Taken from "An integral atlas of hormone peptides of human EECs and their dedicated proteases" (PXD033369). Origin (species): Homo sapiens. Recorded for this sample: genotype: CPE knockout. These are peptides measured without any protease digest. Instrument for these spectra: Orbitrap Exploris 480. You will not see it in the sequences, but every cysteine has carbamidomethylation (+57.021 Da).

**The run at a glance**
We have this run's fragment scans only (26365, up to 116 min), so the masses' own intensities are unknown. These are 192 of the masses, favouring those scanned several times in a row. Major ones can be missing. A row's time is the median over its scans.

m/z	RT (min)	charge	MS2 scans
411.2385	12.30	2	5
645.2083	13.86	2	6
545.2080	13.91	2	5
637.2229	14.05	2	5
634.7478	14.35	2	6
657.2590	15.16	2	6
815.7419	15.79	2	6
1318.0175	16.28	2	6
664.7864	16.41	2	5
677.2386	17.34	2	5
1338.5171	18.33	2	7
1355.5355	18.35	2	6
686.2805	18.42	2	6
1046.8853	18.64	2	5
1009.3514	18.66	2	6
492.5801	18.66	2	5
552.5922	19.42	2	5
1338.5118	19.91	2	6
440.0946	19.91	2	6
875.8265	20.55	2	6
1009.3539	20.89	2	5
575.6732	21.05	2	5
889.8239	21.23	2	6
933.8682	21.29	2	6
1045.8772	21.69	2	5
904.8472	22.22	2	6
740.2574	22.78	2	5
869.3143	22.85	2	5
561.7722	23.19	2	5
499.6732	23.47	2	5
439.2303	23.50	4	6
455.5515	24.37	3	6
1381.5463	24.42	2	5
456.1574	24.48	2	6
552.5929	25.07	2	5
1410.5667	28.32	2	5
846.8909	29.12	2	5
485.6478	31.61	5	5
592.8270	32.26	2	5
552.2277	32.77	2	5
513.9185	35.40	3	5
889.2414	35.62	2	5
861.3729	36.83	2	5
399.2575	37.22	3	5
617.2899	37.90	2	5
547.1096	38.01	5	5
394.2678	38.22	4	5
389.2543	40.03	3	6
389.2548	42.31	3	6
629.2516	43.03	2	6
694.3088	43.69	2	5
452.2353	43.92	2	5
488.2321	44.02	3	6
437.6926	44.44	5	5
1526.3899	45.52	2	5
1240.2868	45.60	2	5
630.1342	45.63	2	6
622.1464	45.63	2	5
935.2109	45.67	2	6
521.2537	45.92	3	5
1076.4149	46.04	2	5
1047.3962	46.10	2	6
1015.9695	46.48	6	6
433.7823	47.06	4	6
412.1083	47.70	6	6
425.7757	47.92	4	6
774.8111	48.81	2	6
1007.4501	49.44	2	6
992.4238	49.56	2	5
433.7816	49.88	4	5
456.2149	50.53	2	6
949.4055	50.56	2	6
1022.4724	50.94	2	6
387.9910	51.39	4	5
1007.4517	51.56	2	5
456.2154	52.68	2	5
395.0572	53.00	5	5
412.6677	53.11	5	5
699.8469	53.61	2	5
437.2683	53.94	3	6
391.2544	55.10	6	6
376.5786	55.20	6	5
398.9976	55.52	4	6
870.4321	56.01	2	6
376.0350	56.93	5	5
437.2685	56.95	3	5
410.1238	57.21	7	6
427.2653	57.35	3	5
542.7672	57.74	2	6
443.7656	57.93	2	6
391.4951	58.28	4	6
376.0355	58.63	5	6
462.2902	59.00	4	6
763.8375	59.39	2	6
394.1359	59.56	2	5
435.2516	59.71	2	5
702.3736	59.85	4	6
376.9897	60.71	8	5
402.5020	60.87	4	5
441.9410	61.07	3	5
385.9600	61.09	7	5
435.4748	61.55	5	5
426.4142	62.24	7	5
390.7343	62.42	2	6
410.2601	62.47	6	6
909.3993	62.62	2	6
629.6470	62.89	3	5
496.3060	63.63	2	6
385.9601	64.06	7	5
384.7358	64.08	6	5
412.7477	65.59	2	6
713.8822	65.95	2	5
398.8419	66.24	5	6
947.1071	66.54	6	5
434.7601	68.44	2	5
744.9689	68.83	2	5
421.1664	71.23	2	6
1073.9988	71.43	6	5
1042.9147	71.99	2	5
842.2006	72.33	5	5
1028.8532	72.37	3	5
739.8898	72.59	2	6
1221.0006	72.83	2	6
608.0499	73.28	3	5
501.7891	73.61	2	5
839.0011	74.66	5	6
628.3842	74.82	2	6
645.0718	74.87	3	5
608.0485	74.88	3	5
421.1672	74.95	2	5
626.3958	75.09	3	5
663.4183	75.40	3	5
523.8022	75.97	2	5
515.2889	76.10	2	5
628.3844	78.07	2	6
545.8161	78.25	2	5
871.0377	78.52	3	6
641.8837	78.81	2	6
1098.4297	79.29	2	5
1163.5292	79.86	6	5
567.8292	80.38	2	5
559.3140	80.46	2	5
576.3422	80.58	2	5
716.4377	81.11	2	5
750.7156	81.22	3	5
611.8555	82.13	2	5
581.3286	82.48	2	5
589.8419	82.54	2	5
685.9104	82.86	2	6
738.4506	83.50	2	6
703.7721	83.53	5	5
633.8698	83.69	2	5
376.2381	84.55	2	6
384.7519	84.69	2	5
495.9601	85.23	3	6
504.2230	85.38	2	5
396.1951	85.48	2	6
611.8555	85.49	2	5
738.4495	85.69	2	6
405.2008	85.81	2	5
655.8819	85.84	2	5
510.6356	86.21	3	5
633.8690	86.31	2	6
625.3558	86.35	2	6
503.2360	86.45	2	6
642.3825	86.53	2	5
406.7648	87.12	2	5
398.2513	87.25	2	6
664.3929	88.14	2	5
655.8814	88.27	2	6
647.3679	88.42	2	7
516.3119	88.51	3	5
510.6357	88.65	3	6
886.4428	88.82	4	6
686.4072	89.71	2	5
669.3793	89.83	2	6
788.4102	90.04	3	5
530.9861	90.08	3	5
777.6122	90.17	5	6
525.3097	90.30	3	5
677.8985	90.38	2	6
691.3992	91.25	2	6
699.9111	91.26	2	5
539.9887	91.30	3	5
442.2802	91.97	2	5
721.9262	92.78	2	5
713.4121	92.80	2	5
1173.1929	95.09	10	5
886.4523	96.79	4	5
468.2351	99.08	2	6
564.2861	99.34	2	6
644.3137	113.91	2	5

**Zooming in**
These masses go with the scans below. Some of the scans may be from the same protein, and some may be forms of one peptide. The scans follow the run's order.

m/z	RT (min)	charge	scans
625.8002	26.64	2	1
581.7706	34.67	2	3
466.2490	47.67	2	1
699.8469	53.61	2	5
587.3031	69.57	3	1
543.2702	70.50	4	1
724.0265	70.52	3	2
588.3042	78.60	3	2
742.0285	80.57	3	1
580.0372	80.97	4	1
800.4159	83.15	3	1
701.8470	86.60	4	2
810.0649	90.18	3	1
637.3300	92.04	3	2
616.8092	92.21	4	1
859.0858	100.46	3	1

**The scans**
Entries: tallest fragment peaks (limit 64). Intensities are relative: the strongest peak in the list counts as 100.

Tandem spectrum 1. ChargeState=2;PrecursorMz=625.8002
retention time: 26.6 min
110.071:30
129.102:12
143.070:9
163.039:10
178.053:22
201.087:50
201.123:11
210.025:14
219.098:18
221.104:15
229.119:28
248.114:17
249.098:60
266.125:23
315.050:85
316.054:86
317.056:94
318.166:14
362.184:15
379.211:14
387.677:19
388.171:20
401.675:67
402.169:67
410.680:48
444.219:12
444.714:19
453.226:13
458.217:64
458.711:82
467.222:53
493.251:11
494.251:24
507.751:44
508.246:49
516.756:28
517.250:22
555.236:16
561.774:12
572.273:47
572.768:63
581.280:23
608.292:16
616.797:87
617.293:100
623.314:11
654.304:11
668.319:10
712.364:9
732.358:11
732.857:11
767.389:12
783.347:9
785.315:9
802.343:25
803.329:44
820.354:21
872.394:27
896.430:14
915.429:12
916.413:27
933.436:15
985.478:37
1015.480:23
Annotation: immonium H = 110.071 | y_2-H2O = 201.087 | internal VE-CO = 201.123 | y_2 = 219.098 | internal VE = 229.119 | b_2-H2O = 248.114 | b_2-NH3 = 249.098 | b_2 = 266.125 | y_3 = 318.166 | b_3-NH3 = 362.184 | b_3 = 379.211 | b_7-H2O++ = 401.675 | b_7-NH3++ = 402.169 | b_7++ = 410.680 | b_8-H2O++ = 458.217 | b_8-NH3++ = 458.711 | b_8++ = 467.222 | b_9-H2O++ = 507.751 | b_9-NH3++ = 508.246 | b_9++ = 516.756 | y_10++ = 561.774 | b_10-H2O++ = 572.273 | b_10-NH3++ = 572.768 | b_10++ = 581.280 | precursor-H2O++ = 616.797 | precursor-NH3++ = 617.293 | y_7 = 712.364 | b_7-H2O = 802.343 | b_7-NH3 = 803.329 | b_7 = 820.354 | y_8 = 872.394 | b_8-H2O = 915.429 | b_8-NH3 = 916.413 | b_8 = 933.436 | y_9 = 985.478 | b_9-NH3 = 1015.480
Peptide: QHLCGSHLVEA
Match confidence: 99%

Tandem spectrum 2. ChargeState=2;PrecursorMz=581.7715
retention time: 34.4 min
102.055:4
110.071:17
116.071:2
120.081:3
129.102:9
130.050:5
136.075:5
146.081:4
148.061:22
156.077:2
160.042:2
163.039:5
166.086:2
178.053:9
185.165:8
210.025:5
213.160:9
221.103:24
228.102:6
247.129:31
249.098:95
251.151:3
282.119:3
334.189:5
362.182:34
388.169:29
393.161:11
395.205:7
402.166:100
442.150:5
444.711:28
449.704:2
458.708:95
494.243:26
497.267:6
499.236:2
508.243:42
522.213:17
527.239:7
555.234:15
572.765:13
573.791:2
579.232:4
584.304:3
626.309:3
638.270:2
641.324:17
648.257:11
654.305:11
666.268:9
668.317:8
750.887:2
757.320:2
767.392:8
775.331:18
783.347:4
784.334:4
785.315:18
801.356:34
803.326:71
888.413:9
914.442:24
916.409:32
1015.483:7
Annotation: immonium E = 102.055 | immonium H = 110.071 | y_1-H2O = 130.050 | y_1 = 148.061 | internal LV-CO = 185.165 | internal LV = 213.160 | a_2 = 221.103 | y_2 = 247.129 | b_2 = 249.098 | internal HL = 251.151 | internal GSH = 282.119 | a_3 = 334.189 | b_3 = 362.182 | b_7-H2O++ = 393.161 | internal GSHL = 395.205 | b_7++ = 402.166 | internal CGSH = 442.150 | b_8-H2O++ = 449.704 | b_8++ = 458.708 | y_4 = 497.267 | b_9-H2O++ = 499.236 | b_9++ = 508.243 | b_4 = 522.213 | precursor-H2O++ = 572.765 | b_5 = 579.232 | y_5 = 584.304 | a_6 = 638.270 | y_6 = 641.324 | b_6-H2O = 648.257 | b_6 = 666.268 | a_7 = 775.331 | y_7-H2O = 783.347 | b_7-H2O = 785.315 | y_7 = 801.356 | b_7 = 803.326 | a_8 = 888.413 | y_8 = 914.442 | b_8 = 916.409 | b_9 = 1015.483
Peptide: [-17.0265]-QHLCGSHLVE
Match confidence: 99%

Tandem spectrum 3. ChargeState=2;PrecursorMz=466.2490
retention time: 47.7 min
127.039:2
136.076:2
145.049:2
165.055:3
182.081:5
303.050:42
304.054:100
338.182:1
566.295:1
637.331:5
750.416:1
Annotation: immonium Y = 136.076 | y_1 = 182.081 | b_3 = 338.182 | b_5 = 566.295 | b_6 = 637.331 | b_7 = 750.416
Peptide: SHLVEALY
Match confidence: 90%

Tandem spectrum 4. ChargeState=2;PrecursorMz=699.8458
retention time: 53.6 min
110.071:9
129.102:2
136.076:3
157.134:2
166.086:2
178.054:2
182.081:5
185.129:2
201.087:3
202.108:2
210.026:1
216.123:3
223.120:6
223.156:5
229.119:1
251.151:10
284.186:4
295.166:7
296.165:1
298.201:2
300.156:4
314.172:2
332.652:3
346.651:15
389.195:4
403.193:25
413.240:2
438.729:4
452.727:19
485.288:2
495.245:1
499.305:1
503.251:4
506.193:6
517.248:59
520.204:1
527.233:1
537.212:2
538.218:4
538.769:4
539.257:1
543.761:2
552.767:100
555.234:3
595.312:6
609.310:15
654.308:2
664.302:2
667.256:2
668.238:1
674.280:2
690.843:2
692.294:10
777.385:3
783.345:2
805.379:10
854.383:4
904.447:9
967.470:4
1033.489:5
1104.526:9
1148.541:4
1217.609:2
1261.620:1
Compared with scan 3, this peptide measures about 467.19 Da heavier. The peaks in common include scan 3's y_1. Moved by the same mass: scan 3's b_3 to 805.379 (b_7 here), b_5 to 1033.489 (b_9 here), b_6 to 1104.526 (b_10 here), b_7 to 1217.609 (b_11 here).
Annotation: immonium H = 110.071 | immonium Y = 136.076 | internal AL-CO = 157.134 | y_1 = 182.081 | internal AL = 185.129 | internal EA = 201.087 | a_2 = 223.156 | internal VE = 229.119 | b_2 = 251.151 | y_2 = 295.166 | internal VEA = 300.156 | internal EAL = 314.172 | b_6++ = 346.651 | b_7++ = 403.193 | internal LVEA = 413.240 | b_8++ = 452.727 | y_4 = 495.245 | b_9++ = 517.248 | b_10-H2O++ = 543.761 | b_10++ = 552.767 | b_5 = 555.234 | b_11++ = 609.310 | a_6 = 664.302 | b_6-H2O = 674.280 | precursor-H2O++ = 690.843 | b_6 = 692.294 | a_7 = 777.385 | b_7 = 805.379 | b_8 = 904.447 | b_9 = 1033.489 | b_10 = 1104.526 | y_10 = 1148.541 | b_11 = 1217.609 | y_11 = 1261.620
Peptide: HLCGSHLVEALY
Match confidence: 99%

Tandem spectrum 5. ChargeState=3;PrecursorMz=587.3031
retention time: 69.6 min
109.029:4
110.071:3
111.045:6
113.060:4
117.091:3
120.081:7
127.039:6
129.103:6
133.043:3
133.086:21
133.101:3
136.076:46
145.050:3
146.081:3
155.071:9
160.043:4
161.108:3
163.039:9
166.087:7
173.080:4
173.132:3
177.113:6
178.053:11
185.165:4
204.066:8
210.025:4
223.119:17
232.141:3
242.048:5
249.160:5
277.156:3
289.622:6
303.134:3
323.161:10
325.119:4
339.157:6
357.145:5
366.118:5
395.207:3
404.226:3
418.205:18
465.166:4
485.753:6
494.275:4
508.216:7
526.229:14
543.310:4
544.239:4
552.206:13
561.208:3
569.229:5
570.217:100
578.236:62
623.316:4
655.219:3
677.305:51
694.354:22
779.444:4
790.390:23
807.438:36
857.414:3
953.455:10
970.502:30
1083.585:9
Annotation: immonium H = 110.071 | immonium C(cam) = 133.043 | immonium Y = 136.076 | y_2 = 232.141 | internal LY-CO = 249.160 | internal LY = 277.156 | y_5++ = 289.622 | y_6++ = 339.157 | b_4 = 395.207 | b_8++ = 404.226 | y_4 = 418.205 | b_9++ = 485.753 | b_5 = 494.275 | y_5-NH3 = 561.208 | y_5 = 578.236 | b_6 = 623.316 | y_6 = 677.305 | b_7 = 694.354 | a_8 = 779.444 | y_7 = 790.390 | b_8 = 807.438 | y_8 = 953.455 | b_9 = 970.502 | b_10 = 1083.585
Peptide: GSHLVEALYLVCGERG
Match confidence: 90%

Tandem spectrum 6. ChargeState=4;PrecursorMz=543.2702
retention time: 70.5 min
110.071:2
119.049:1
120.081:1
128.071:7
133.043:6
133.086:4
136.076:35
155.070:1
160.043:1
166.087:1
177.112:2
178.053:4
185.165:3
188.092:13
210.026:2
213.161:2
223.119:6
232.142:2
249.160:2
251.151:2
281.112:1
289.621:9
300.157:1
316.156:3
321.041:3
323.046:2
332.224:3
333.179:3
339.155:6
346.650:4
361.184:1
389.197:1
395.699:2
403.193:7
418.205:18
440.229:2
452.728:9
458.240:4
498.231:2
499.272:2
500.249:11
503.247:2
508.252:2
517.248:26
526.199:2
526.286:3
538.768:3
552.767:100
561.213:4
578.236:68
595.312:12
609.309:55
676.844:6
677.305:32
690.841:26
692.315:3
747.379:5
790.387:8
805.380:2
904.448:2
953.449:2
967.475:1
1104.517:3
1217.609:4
Against scan 5, the neutral mass is about 410.16 Da heavier. The peaks in common include that scan's y_2, y_4, y_5, y_5++, y_6, y_6++, y_7 and y_8. Moved by the same mass, divided by the ion's charge: that scan's b_4 to 805.380 (b_7 here), b_5 to 904.448 (b_8 here), b_7 to 1104.517 (b_10 here), b_8 to 1217.609 (b_11 here), b_8++ to 609.309 (b_11++ here).
Annotation: immonium H = 110.071 | immonium C(cam) = 133.043 | immonium Y = 136.076 | internal LV-CO = 185.165 | internal LV = 213.161 | y_2 = 232.142 | b_2 = 251.151 | y_5-NH3++ = 281.112 | y_5++ = 289.621 | internal VEA = 300.157 | y_6++ = 339.155 | b_6++ = 346.650 | y_3 = 361.184 | y_7++ = 395.699 | b_7++ = 403.193 | y_4 = 418.205 | b_8++ = 452.728 | b_9++ = 517.248 | precursor-H2O++++ = 538.768 | b_10++ = 552.767 | y_5-NH3 = 561.213 | y_5 = 578.236 | b_11++ = 609.309 | y_6 = 677.305 | b_12++ = 690.841 | b_13++ = 747.379 | y_7 = 790.387 | b_7 = 805.380 | b_8 = 904.448 | y_8 = 953.449 | b_10 = 1104.517 | b_11 = 1217.609
Peptide: HLCGSHLVEALYLVCGERG
Match confidence: 99%

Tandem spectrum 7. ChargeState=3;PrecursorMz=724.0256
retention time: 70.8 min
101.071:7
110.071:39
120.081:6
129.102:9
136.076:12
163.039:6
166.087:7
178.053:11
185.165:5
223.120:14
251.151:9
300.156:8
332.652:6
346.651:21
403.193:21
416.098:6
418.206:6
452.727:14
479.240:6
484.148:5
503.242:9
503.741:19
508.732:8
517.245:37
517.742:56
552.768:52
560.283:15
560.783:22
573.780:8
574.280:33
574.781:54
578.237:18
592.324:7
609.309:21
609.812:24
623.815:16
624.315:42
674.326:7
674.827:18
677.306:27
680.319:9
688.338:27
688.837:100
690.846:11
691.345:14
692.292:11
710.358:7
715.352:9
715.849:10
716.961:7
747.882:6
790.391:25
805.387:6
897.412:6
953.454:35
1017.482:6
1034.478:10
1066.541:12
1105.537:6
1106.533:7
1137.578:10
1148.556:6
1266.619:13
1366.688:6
The same neutral mass as scan 6, in a different charge state and at about the same time. Shared peaks include scan 6's b_10++, b_11++, b_12++, y_4, y_5, y_6, y_7 and y_8.
Annotation: immonium H = 110.071 | immonium Y = 136.076 | b_2 = 251.151 | internal VEA = 300.156 | b_6++ = 346.651 | b_7++ = 403.193 | y_4 = 418.206 | b_8++ = 452.727 | b_9++ = 517.245 | b_10++ = 552.768 | y_10-H2O++ = 560.283 | y_10-NH3++ = 560.783 | y_5 = 578.237 | b_11++ = 609.309 | b_11++ isotope = 609.812 | y_12-NH3++ = 674.827 | y_6 = 677.306 | b_12++ = 690.846 | b_12++ isotope = 691.345 | b_6 = 692.292 | y_7 = 790.391 | b_7 = 805.387 | y_8 = 953.454 | y_9 = 1066.541 | y_10 = 1137.578 | y_11 = 1266.619
Peptide: HLCGSHLVEALYLVCGERG
Match confidence: 99%

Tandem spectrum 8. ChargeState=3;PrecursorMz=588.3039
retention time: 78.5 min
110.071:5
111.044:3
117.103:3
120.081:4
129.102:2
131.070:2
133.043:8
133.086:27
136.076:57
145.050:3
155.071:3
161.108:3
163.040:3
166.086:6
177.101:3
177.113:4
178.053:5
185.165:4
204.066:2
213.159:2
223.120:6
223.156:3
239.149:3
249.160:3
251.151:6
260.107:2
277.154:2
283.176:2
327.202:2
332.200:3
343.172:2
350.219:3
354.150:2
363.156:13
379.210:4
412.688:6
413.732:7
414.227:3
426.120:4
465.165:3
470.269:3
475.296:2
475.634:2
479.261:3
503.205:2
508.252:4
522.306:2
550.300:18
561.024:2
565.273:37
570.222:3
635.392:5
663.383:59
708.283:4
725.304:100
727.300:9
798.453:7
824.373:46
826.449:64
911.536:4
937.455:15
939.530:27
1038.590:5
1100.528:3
Annotation: immonium H = 110.071 | immonium F = 120.081 | immonium C(cam) = 133.043 | immonium Y = 136.076 | y_1 = 166.086 | internal LV-CO = 185.165 | internal LV = 213.159 | a_2 = 223.156 | internal LY-CO = 249.160 | b_2 = 251.151 | internal VC = 260.107 | internal LY = 277.154 | internal GER = 343.172 | b_3 = 350.219 | y_6-H2O++ = 354.150 | y_6++ = 363.156 | y_3 = 379.210 | y_7++ = 412.688 | b_8++ = 470.269 | b_4 = 479.261 | internal CGER = 503.205 | y_4 = 508.252 | a_5 = 522.306 | b_5 = 550.300 | y_5 = 565.273 | a_6 = 635.392 | b_6 = 663.383 | y_6-NH3 = 708.283 | y_6 = 725.304 | a_7 = 798.453 | y_7 = 824.373 | b_7 = 826.449 | a_8 = 911.536 | y_8 = 937.455 | b_8 = 939.530 | b_9 = 1038.590 | y_9 = 1100.528
Peptide: HLVEALYLVCGERGF
Match confidence: 99%

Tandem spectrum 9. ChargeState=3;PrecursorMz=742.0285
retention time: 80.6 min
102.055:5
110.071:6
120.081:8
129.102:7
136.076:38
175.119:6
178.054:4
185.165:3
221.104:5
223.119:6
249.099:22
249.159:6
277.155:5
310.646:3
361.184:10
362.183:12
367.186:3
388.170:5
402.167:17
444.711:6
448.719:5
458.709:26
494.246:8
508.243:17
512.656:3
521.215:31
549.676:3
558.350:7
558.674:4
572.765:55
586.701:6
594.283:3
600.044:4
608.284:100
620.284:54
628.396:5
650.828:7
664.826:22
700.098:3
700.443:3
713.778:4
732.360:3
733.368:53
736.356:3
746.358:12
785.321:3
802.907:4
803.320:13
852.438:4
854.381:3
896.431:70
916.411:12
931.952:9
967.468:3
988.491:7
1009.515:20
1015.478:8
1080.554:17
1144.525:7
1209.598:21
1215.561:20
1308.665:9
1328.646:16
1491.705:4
Compared with scan 2, the neutral mass is about 1061.54 Da heavier. Shared peaks include that scan's b_2, b_3, b_7, b_7++, b_8, b_8++, b_9 and b_9++. Moved by the same mass: that scan's y_1 to 1209.598 (y_10 here), y_2 to 1308.665 (y_11 here).
Annotation: immonium E = 102.055 | immonium H = 110.071 | immonium Y = 136.076 | y_1 = 175.119 | a_2 = 221.104 | b_2 = 249.099 | internal LY-CO = 249.159 | internal LY = 277.155 | y_5++ = 310.646 | y_3 = 361.184 | b_3 = 362.183 | y_6++ = 367.186 | b_7++ = 402.167 | y_7++ = 448.719 | b_8++ = 458.709 | b_9++ = 508.243 | y_4 = 521.215 | b_10++ = 572.765 | b_11++ = 608.284 | y_5 = 620.284 | b_12++ = 664.826 | y_6 = 733.368 | precursor-NH3+++ = 736.356 | b_13++ = 746.358 | b_7-H2O = 785.321 | b_14++ = 802.907 | b_7 = 803.320 | b_15++ = 852.438 | y_7 = 896.431 | b_8 = 916.411 | y_16++ = 931.952 | y_17++ = 988.491 | y_8 = 1009.515 | b_9 = 1015.478 | y_9 = 1080.554 | b_10 = 1144.525 | y_10 = 1209.598 | b_11 = 1215.561 | y_11 = 1308.665 | b_12 = 1328.646 | b_13 = 1491.705
Peptide: [-17.0265]-QHLCGSHLVEALYLVCGER
Match confidence: 99%

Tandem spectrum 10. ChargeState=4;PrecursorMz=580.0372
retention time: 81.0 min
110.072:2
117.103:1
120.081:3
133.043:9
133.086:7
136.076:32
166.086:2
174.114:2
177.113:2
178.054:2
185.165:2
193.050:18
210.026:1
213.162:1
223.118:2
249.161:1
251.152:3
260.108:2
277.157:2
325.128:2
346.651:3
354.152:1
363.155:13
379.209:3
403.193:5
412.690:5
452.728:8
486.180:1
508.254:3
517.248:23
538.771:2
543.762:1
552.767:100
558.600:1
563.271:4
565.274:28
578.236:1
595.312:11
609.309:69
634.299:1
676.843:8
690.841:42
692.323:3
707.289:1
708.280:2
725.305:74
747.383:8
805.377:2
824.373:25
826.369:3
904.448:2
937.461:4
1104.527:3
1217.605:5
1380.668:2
Relative to scan 7, the neutral mass is about 147.06 Da heavier. Recurring here: that scan's b_6++, b_7, b_7++, b_8++, b_9++, b_10++, b_11++ and b_12++. Shifted by that mass: scan 7's y_4 to 565.274 (y_5 here), y_5 to 725.305 (y_6 here), y_6 to 824.373 (y_7 here), y_7 to 937.461 (y_8 here).
Annotation: immonium H = 110.072 | immonium F = 120.081 | immonium C(cam) = 133.043 | immonium Y = 136.076 | y_1 = 166.086 | internal LV-CO = 185.165 | internal LV = 213.162 | internal LY-CO = 249.161 | b_2 = 251.152 | internal VC = 260.108 | internal LY = 277.157 | b_6++ = 346.651 | y_6-H2O++ = 354.152 | y_6++ = 363.155 | y_3 = 379.209 | b_7++ = 403.193 | y_7++ = 412.690 | b_8++ = 452.728 | y_4 = 508.254 | b_9++ = 517.248 | b_10-H2O++ = 543.762 | b_10++ = 552.767 | y_5 = 565.274 | b_11++ = 609.309 | b_12++ = 690.841 | y_6-H2O = 707.289 | y_6-NH3 = 708.280 | y_6 = 725.305 | b_13++ = 747.383 | b_7 = 805.377 | y_7 = 824.373 | b_8 = 904.448 | y_8 = 937.461 | b_10 = 1104.527 | b_11 = 1217.605 | b_12 = 1380.668
Peptide: HLCGSHLVEALYLVCGERGF
Match confidence: 99%

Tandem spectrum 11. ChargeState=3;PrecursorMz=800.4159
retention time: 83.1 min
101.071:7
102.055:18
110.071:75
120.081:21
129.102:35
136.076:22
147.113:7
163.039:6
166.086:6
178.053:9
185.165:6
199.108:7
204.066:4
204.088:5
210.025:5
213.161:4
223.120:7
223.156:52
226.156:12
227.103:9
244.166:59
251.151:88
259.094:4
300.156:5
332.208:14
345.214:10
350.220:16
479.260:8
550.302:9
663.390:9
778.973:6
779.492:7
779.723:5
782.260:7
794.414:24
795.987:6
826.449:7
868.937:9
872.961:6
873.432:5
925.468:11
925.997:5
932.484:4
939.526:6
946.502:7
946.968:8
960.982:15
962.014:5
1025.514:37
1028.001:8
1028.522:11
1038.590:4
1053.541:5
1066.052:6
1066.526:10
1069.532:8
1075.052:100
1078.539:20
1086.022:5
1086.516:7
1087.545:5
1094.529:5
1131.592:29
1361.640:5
Compared with scan 8, this peptide measures about 636.34 Da heavier. Recurring here: scan 8's b_2, b_3, b_4, b_5, b_6, b_7, b_8 and b_9. Shifted by that mass: scan 8's y_6 to 1361.640 (y_11 here).
Annotation: immonium E = 102.055 | immonium H = 110.071 | immonium F = 120.081 | y_1-H2O = 129.102 | immonium Y = 136.076 | y_1 = 147.113 | internal LV-CO = 185.165 | internal TP = 199.108 | internal LV = 213.161 | a_2 = 223.156 | y_2-H2O = 226.156 | y_2 = 244.166 | b_2 = 251.151 | internal VEA = 300.156 | b_3-H2O = 332.208 | y_3 = 345.214 | b_3 = 350.220 | b_4 = 479.260 | b_5 = 550.302 | b_6 = 663.390 | precursor-H2O+++ = 794.414 | b_7 = 826.449 | y_14++ = 868.937 | b_15++ = 872.961 | y_15++ = 925.468 | b_8 = 939.526 | y_16++ = 960.982 | y_17++ = 1025.514 | b_17++ = 1028.001 | b_9 = 1038.590 | y_18-H2O++ = 1066.052 | y_18-NH3++ = 1066.526 | b_18-H2O++ = 1069.532 | y_18++ = 1075.052 | b_18++ = 1078.539 | y_19++ = 1131.592 | y_11 = 1361.640
Peptide: HLVEALYLVCGERGFFYTPK
Match confidence: 99%

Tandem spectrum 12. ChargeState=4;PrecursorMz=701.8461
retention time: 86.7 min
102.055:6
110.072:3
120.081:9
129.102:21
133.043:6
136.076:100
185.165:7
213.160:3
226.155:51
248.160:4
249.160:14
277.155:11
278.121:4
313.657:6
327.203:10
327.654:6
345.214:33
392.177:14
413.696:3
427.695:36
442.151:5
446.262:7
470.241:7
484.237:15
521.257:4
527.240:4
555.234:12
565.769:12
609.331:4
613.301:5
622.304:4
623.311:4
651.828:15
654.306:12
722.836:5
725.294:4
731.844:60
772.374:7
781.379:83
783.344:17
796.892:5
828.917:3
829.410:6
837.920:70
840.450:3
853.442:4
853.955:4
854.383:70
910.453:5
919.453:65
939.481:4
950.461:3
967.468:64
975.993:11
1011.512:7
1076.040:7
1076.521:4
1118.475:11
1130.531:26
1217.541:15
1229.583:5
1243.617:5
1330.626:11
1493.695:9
Annotation: y_1-H2O = 102.055 | immonium H = 110.072 | immonium F = 120.081 | a_1 = 133.043 | immonium Y = 136.076 | internal LV-CO = 185.165 | internal LV = 213.160 | internal PK = 226.155 | y_2 = 248.160 | internal LY-CO = 249.160 | internal LY = 277.155 | b_5++ = 278.121 | y_3-H2O = 327.203 | b_6++ = 327.654 | y_3 = 345.214 | b_7++ = 392.177 | b_8++ = 427.695 | b_4 = 442.151 | y_4 = 446.262 | b_9++ = 484.237 | y_13+++ = 521.257 | a_5 = 527.240 | b_5 = 555.234 | b_10++ = 565.769 | y_15+++ = 613.301 | y_10++ = 623.311 | y_11++ = 651.828 | b_6 = 654.306 | y_12-H2O++ = 722.836 | y_12++ = 731.844 | y_13-H2O++ = 772.374 | y_13++ = 781.379 | b_7 = 783.344 | y_14-H2O++ = 828.917 | y_14-NH3++ = 829.410 | y_14++ = 837.920 | b_8 = 854.383 | y_15-H2O++ = 910.453 | y_15++ = 919.453 | b_9 = 967.468 | y_16++ = 975.993 | y_17++ = 1011.512 | y_18++ = 1076.040 | b_10 = 1130.531 | b_11 = 1243.617
Peptide: CGSHLVEALYLVCGERGFFYTPKT
Match confidence: 99%

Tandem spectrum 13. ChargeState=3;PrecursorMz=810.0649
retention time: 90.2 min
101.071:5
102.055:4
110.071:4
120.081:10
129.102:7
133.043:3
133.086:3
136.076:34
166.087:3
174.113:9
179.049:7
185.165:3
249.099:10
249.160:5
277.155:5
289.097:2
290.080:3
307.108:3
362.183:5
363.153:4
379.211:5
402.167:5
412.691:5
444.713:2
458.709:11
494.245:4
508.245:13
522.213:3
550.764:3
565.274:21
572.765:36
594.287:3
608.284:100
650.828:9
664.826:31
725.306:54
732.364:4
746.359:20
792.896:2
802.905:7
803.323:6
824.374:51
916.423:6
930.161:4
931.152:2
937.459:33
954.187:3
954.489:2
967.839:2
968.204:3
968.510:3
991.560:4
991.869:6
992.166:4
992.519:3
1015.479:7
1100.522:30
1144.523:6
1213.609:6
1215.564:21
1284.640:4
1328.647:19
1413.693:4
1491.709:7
Against scan 9, this peptide measures about 204.11 Da heavier. Recurring here: scan 9's b_10++, b_11, b_11++, b_12, b_12++, b_13, b_13++ and b_14++. Shifted by that mass, divided by the ion's charge: scan 9's y_5 to 824.374 (y_7 here), y_5++ to 412.691 (y_7++ here), y_6 to 937.459 (y_8 here), y_7 to 1100.522 (y_9 here), y_7++ to 550.764 (y_9++ here).
Annotation: immonium Q = 101.071 | immonium E = 102.055 | immonium H = 110.071 | immonium F = 120.081 | immonium C(cam) = 133.043 | immonium Y = 136.076 | y_1 = 166.087 | b_2 = 249.099 | internal LY-CO = 249.160 | internal LY = 277.155 | b_3 = 362.183 | y_6++ = 363.153 | y_3 = 379.211 | b_7++ = 402.167 | y_7++ = 412.691 | b_8++ = 458.709 | b_4 = 522.213 | y_9++ = 550.764 | y_5 = 565.274 | b_10++ = 572.765 | b_11++ = 608.284 | b_12++ = 664.826 | y_6 = 725.306 | b_13++ = 746.359 | b_14++ = 802.905 | b_7 = 803.323 | y_7 = 824.374 | y_8 = 937.459 | b_9 = 1015.479 | y_9 = 1100.522 | b_10 = 1144.523 | y_10 = 1213.609 | b_11 = 1215.564 | y_11 = 1284.640 | b_12 = 1328.647 | y_12 = 1413.693 | b_13 = 1491.709
Peptide: [-17.0265]-QHLCGSHLVEALYLVCGERGF
Match confidence: 90%

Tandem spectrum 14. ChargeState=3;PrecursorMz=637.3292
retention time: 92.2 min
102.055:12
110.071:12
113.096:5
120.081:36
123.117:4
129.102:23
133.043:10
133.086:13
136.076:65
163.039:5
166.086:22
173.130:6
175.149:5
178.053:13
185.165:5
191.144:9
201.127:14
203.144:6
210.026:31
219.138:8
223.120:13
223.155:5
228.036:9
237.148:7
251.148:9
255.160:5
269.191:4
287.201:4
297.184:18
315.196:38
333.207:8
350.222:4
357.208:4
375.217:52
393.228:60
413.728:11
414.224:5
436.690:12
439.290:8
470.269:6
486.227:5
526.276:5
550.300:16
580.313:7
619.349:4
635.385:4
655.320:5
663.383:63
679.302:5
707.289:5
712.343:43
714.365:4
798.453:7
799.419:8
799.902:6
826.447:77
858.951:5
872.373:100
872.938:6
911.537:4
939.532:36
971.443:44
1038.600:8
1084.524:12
Against scan 8, the neutral mass is about 147.08 Da heavier. The peaks in common include that scan's b_3, b_5, b_6, b_7, b_8, b_8++, b_9 and y_1. Shifted by that mass, divided by the ion's charge: that scan's y_3 to 526.276 (y_4 here), y_4 to 655.320 (y_5 here), y_5 to 712.343 (y_6 here), y_6 to 872.373 (y_7 here), y_6++ to 436.690 (y_7++ here).
Annotation: immonium E = 102.055 | immonium H = 110.071 | immonium F = 120.081 | immonium C(cam) = 133.043 | immonium Y = 136.076 | y_1 = 166.086 | a_2 = 223.155 | b_2 = 251.148 | b_3 = 350.222 | b_7++ = 413.728 | y_7++ = 436.690 | b_8++ = 470.269 | y_8++ = 486.227 | y_4 = 526.276 | b_5 = 550.300 | a_6 = 635.385 | y_5 = 655.320 | b_6 = 663.383 | y_6 = 712.343 | a_7 = 798.453 | b_14++ = 799.419 | b_7 = 826.447 | y_7 = 872.373 | a_8 = 911.537 | b_8 = 939.532 | y_8 = 971.443 | b_9 = 1038.600 | y_9 = 1084.524
Peptide: HLVEALYLVCGERGFF
Match confidence: 99%

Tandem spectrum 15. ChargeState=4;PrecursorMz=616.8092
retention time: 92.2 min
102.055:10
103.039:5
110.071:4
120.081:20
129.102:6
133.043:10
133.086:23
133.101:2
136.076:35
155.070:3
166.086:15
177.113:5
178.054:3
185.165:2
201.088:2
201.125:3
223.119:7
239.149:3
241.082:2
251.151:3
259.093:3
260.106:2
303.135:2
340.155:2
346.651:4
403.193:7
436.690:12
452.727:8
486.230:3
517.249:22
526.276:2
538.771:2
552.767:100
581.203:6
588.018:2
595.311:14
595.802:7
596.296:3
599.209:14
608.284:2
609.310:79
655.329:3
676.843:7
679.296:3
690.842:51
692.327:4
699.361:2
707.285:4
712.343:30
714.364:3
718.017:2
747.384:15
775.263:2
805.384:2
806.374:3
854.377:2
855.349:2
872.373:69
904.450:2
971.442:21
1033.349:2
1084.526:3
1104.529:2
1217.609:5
Compared with scan 10, this peptide measures about 147.09 Da heavier. Recurring here: scan 10's b_9++, b_10, b_10++, b_11, b_11++, b_12++, b_13++ and y_1. Moved by the same mass, divided by the ion's charge: scan 10's y_6 to 872.373 (y_7 here), y_6++ to 436.690 (y_7++ here), y_7 to 971.442 (y_8 here), y_7++ to 486.230 (y_8++ here), y_8 to 1084.526 (y_9 here).
Annotation: immonium E = 102.055 | immonium H = 110.071 | immonium F = 120.081 | immonium C(cam) = 133.043 | immonium Y = 136.076 | y_1 = 166.086 | internal EA = 201.088 | b_2 = 251.151 | internal VC = 260.106 | b_6++ = 346.651 | b_7++ = 403.193 | y_7++ = 436.690 | b_8++ = 452.727 | y_8++ = 486.230 | b_9++ = 517.249 | y_4 = 526.276 | b_10++ = 552.767 | b_11++ = 609.310 | b_12++ = 690.842 | y_6 = 712.343 | b_19+++ = 718.017 | b_13++ = 747.384 | b_7 = 805.384 | y_7-NH3 = 855.349 | y_7 = 872.373 | b_8 = 904.450 | y_8 = 971.442 | y_9 = 1084.526 | b_10 = 1104.529 | b_11 = 1217.609
Peptide: HLCGSHLVEALYLVCGERGFF
Match confidence: 90%

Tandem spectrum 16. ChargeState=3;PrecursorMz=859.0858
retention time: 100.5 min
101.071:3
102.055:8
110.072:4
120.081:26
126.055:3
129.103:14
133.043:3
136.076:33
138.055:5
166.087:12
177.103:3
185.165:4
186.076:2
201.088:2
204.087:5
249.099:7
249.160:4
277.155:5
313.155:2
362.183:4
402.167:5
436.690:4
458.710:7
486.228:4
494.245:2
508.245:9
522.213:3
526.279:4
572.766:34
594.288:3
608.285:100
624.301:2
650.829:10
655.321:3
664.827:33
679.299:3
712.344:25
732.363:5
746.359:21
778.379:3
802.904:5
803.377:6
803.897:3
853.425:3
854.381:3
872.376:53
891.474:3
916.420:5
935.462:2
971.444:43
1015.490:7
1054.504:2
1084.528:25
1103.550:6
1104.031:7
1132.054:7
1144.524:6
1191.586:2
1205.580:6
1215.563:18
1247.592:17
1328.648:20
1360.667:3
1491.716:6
Compared with scan 13, the neutral mass is about 147.06 Da heavier. Shared peaks include that scan's b_11, b_11++, b_12, b_12++, b_13, b_13++, b_14++ and y_1. Shifted by that mass, divided by the ion's charge: scan 13's y_3 to 526.279 (y_4 here), y_5 to 712.344 (y_6 here), y_6 to 872.376 (y_7 here), y_6++ to 436.690 (y_7++ here), y_7 to 971.444 (y_8 here).
Annotation: immonium Q = 101.071 | immonium E = 102.055 | immonium H = 110.072 | immonium F = 120.081 | immonium C(cam) = 133.043 | immonium Y = 136.076 | y_1 = 166.087 | internal EA = 201.088 | b_2 = 249.099 | internal LY-CO = 249.160 | internal LY = 277.155 | y_2 = 313.155 | b_3 = 362.183 | b_7++ = 402.167 | y_7++ = 436.690 | b_8++ = 458.710 | y_8++ = 486.228 | b_9++ = 508.245 | b_4 = 522.213 | y_4 = 526.279 | b_10++ = 572.766 | b_11++ = 608.285 | y_10++ = 624.301 | y_5 = 655.321 | b_12++ = 664.827 | y_6 = 712.344 | b_13++ = 746.359 | b_14++ = 802.904 | y_7 = 872.376 | b_8 = 916.420 | y_8 = 971.444 | b_9 = 1015.490 | y_9 = 1084.528 | b_20++ = 1132.054 | b_10 = 1144.524 | b_21++ = 1205.580 | b_11 = 1215.563 | y_10 = 1247.592 | b_12 = 1328.648 | y_11 = 1360.667 | b_13 = 1491.716
Peptide: [-17.0265]-QHLCGSHLVEALYLVCGERGFF
Match confidence: 90%

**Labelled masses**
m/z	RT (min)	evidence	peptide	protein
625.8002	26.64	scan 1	QHLCGSHLVEA	INS (or a close relative)
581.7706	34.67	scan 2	[-17.0265]-QHLCGSHLVE	INS (or a close relative)
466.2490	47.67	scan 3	SHLVEALY	INS (or a close relative)
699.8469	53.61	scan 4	HLCGSHLVEALY	INS (or a close relative)
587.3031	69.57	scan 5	GSHLVEALYLVCGERG	INS (or a close relative)
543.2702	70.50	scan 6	HLCGSHLVEALYLVCGERG	INS (or a close relative)
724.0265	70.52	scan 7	HLCGSHLVEALYLVCGERG	INS (or a close relative)
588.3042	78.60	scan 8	HLVEALYLVCGERGF	INS (or a close relative)
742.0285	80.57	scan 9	[-17.0265]-QHLCGSHLVEALYLVCGER	INS (or a close relative)
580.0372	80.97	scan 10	HLCGSHLVEALYLVCGERGF	INS (or a close relative)
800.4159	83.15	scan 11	HLVEALYLVCGERGFFYTPK	INS (or a close relative)
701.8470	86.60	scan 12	CGSHLVEALYLVCGERGFFYTPKT	INS (or a close relative)
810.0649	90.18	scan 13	[-17.0265]-QHLCGSHLVEALYLVCGERGF	INS (or a close relative)
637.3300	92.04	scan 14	HLVEALYLVCGERGFF	INS (or a close relative)
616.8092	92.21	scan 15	HLCGSHLVEALYLVCGERGFF	INS (or a close relative)
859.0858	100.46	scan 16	[-17.0265]-QHLCGSHLVEALYLVCGERGFF	INS (or a close relative)

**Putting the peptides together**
- Scans 1, 2, 3, 4, 5, 6, 7, 8, 9, 10, 11, 12, 13, 14, 15 and 16: 15 peptides of Insulin (INS, P01308). These scans cover residues 28-54 of its 110 residues. Each could also come from a close relative.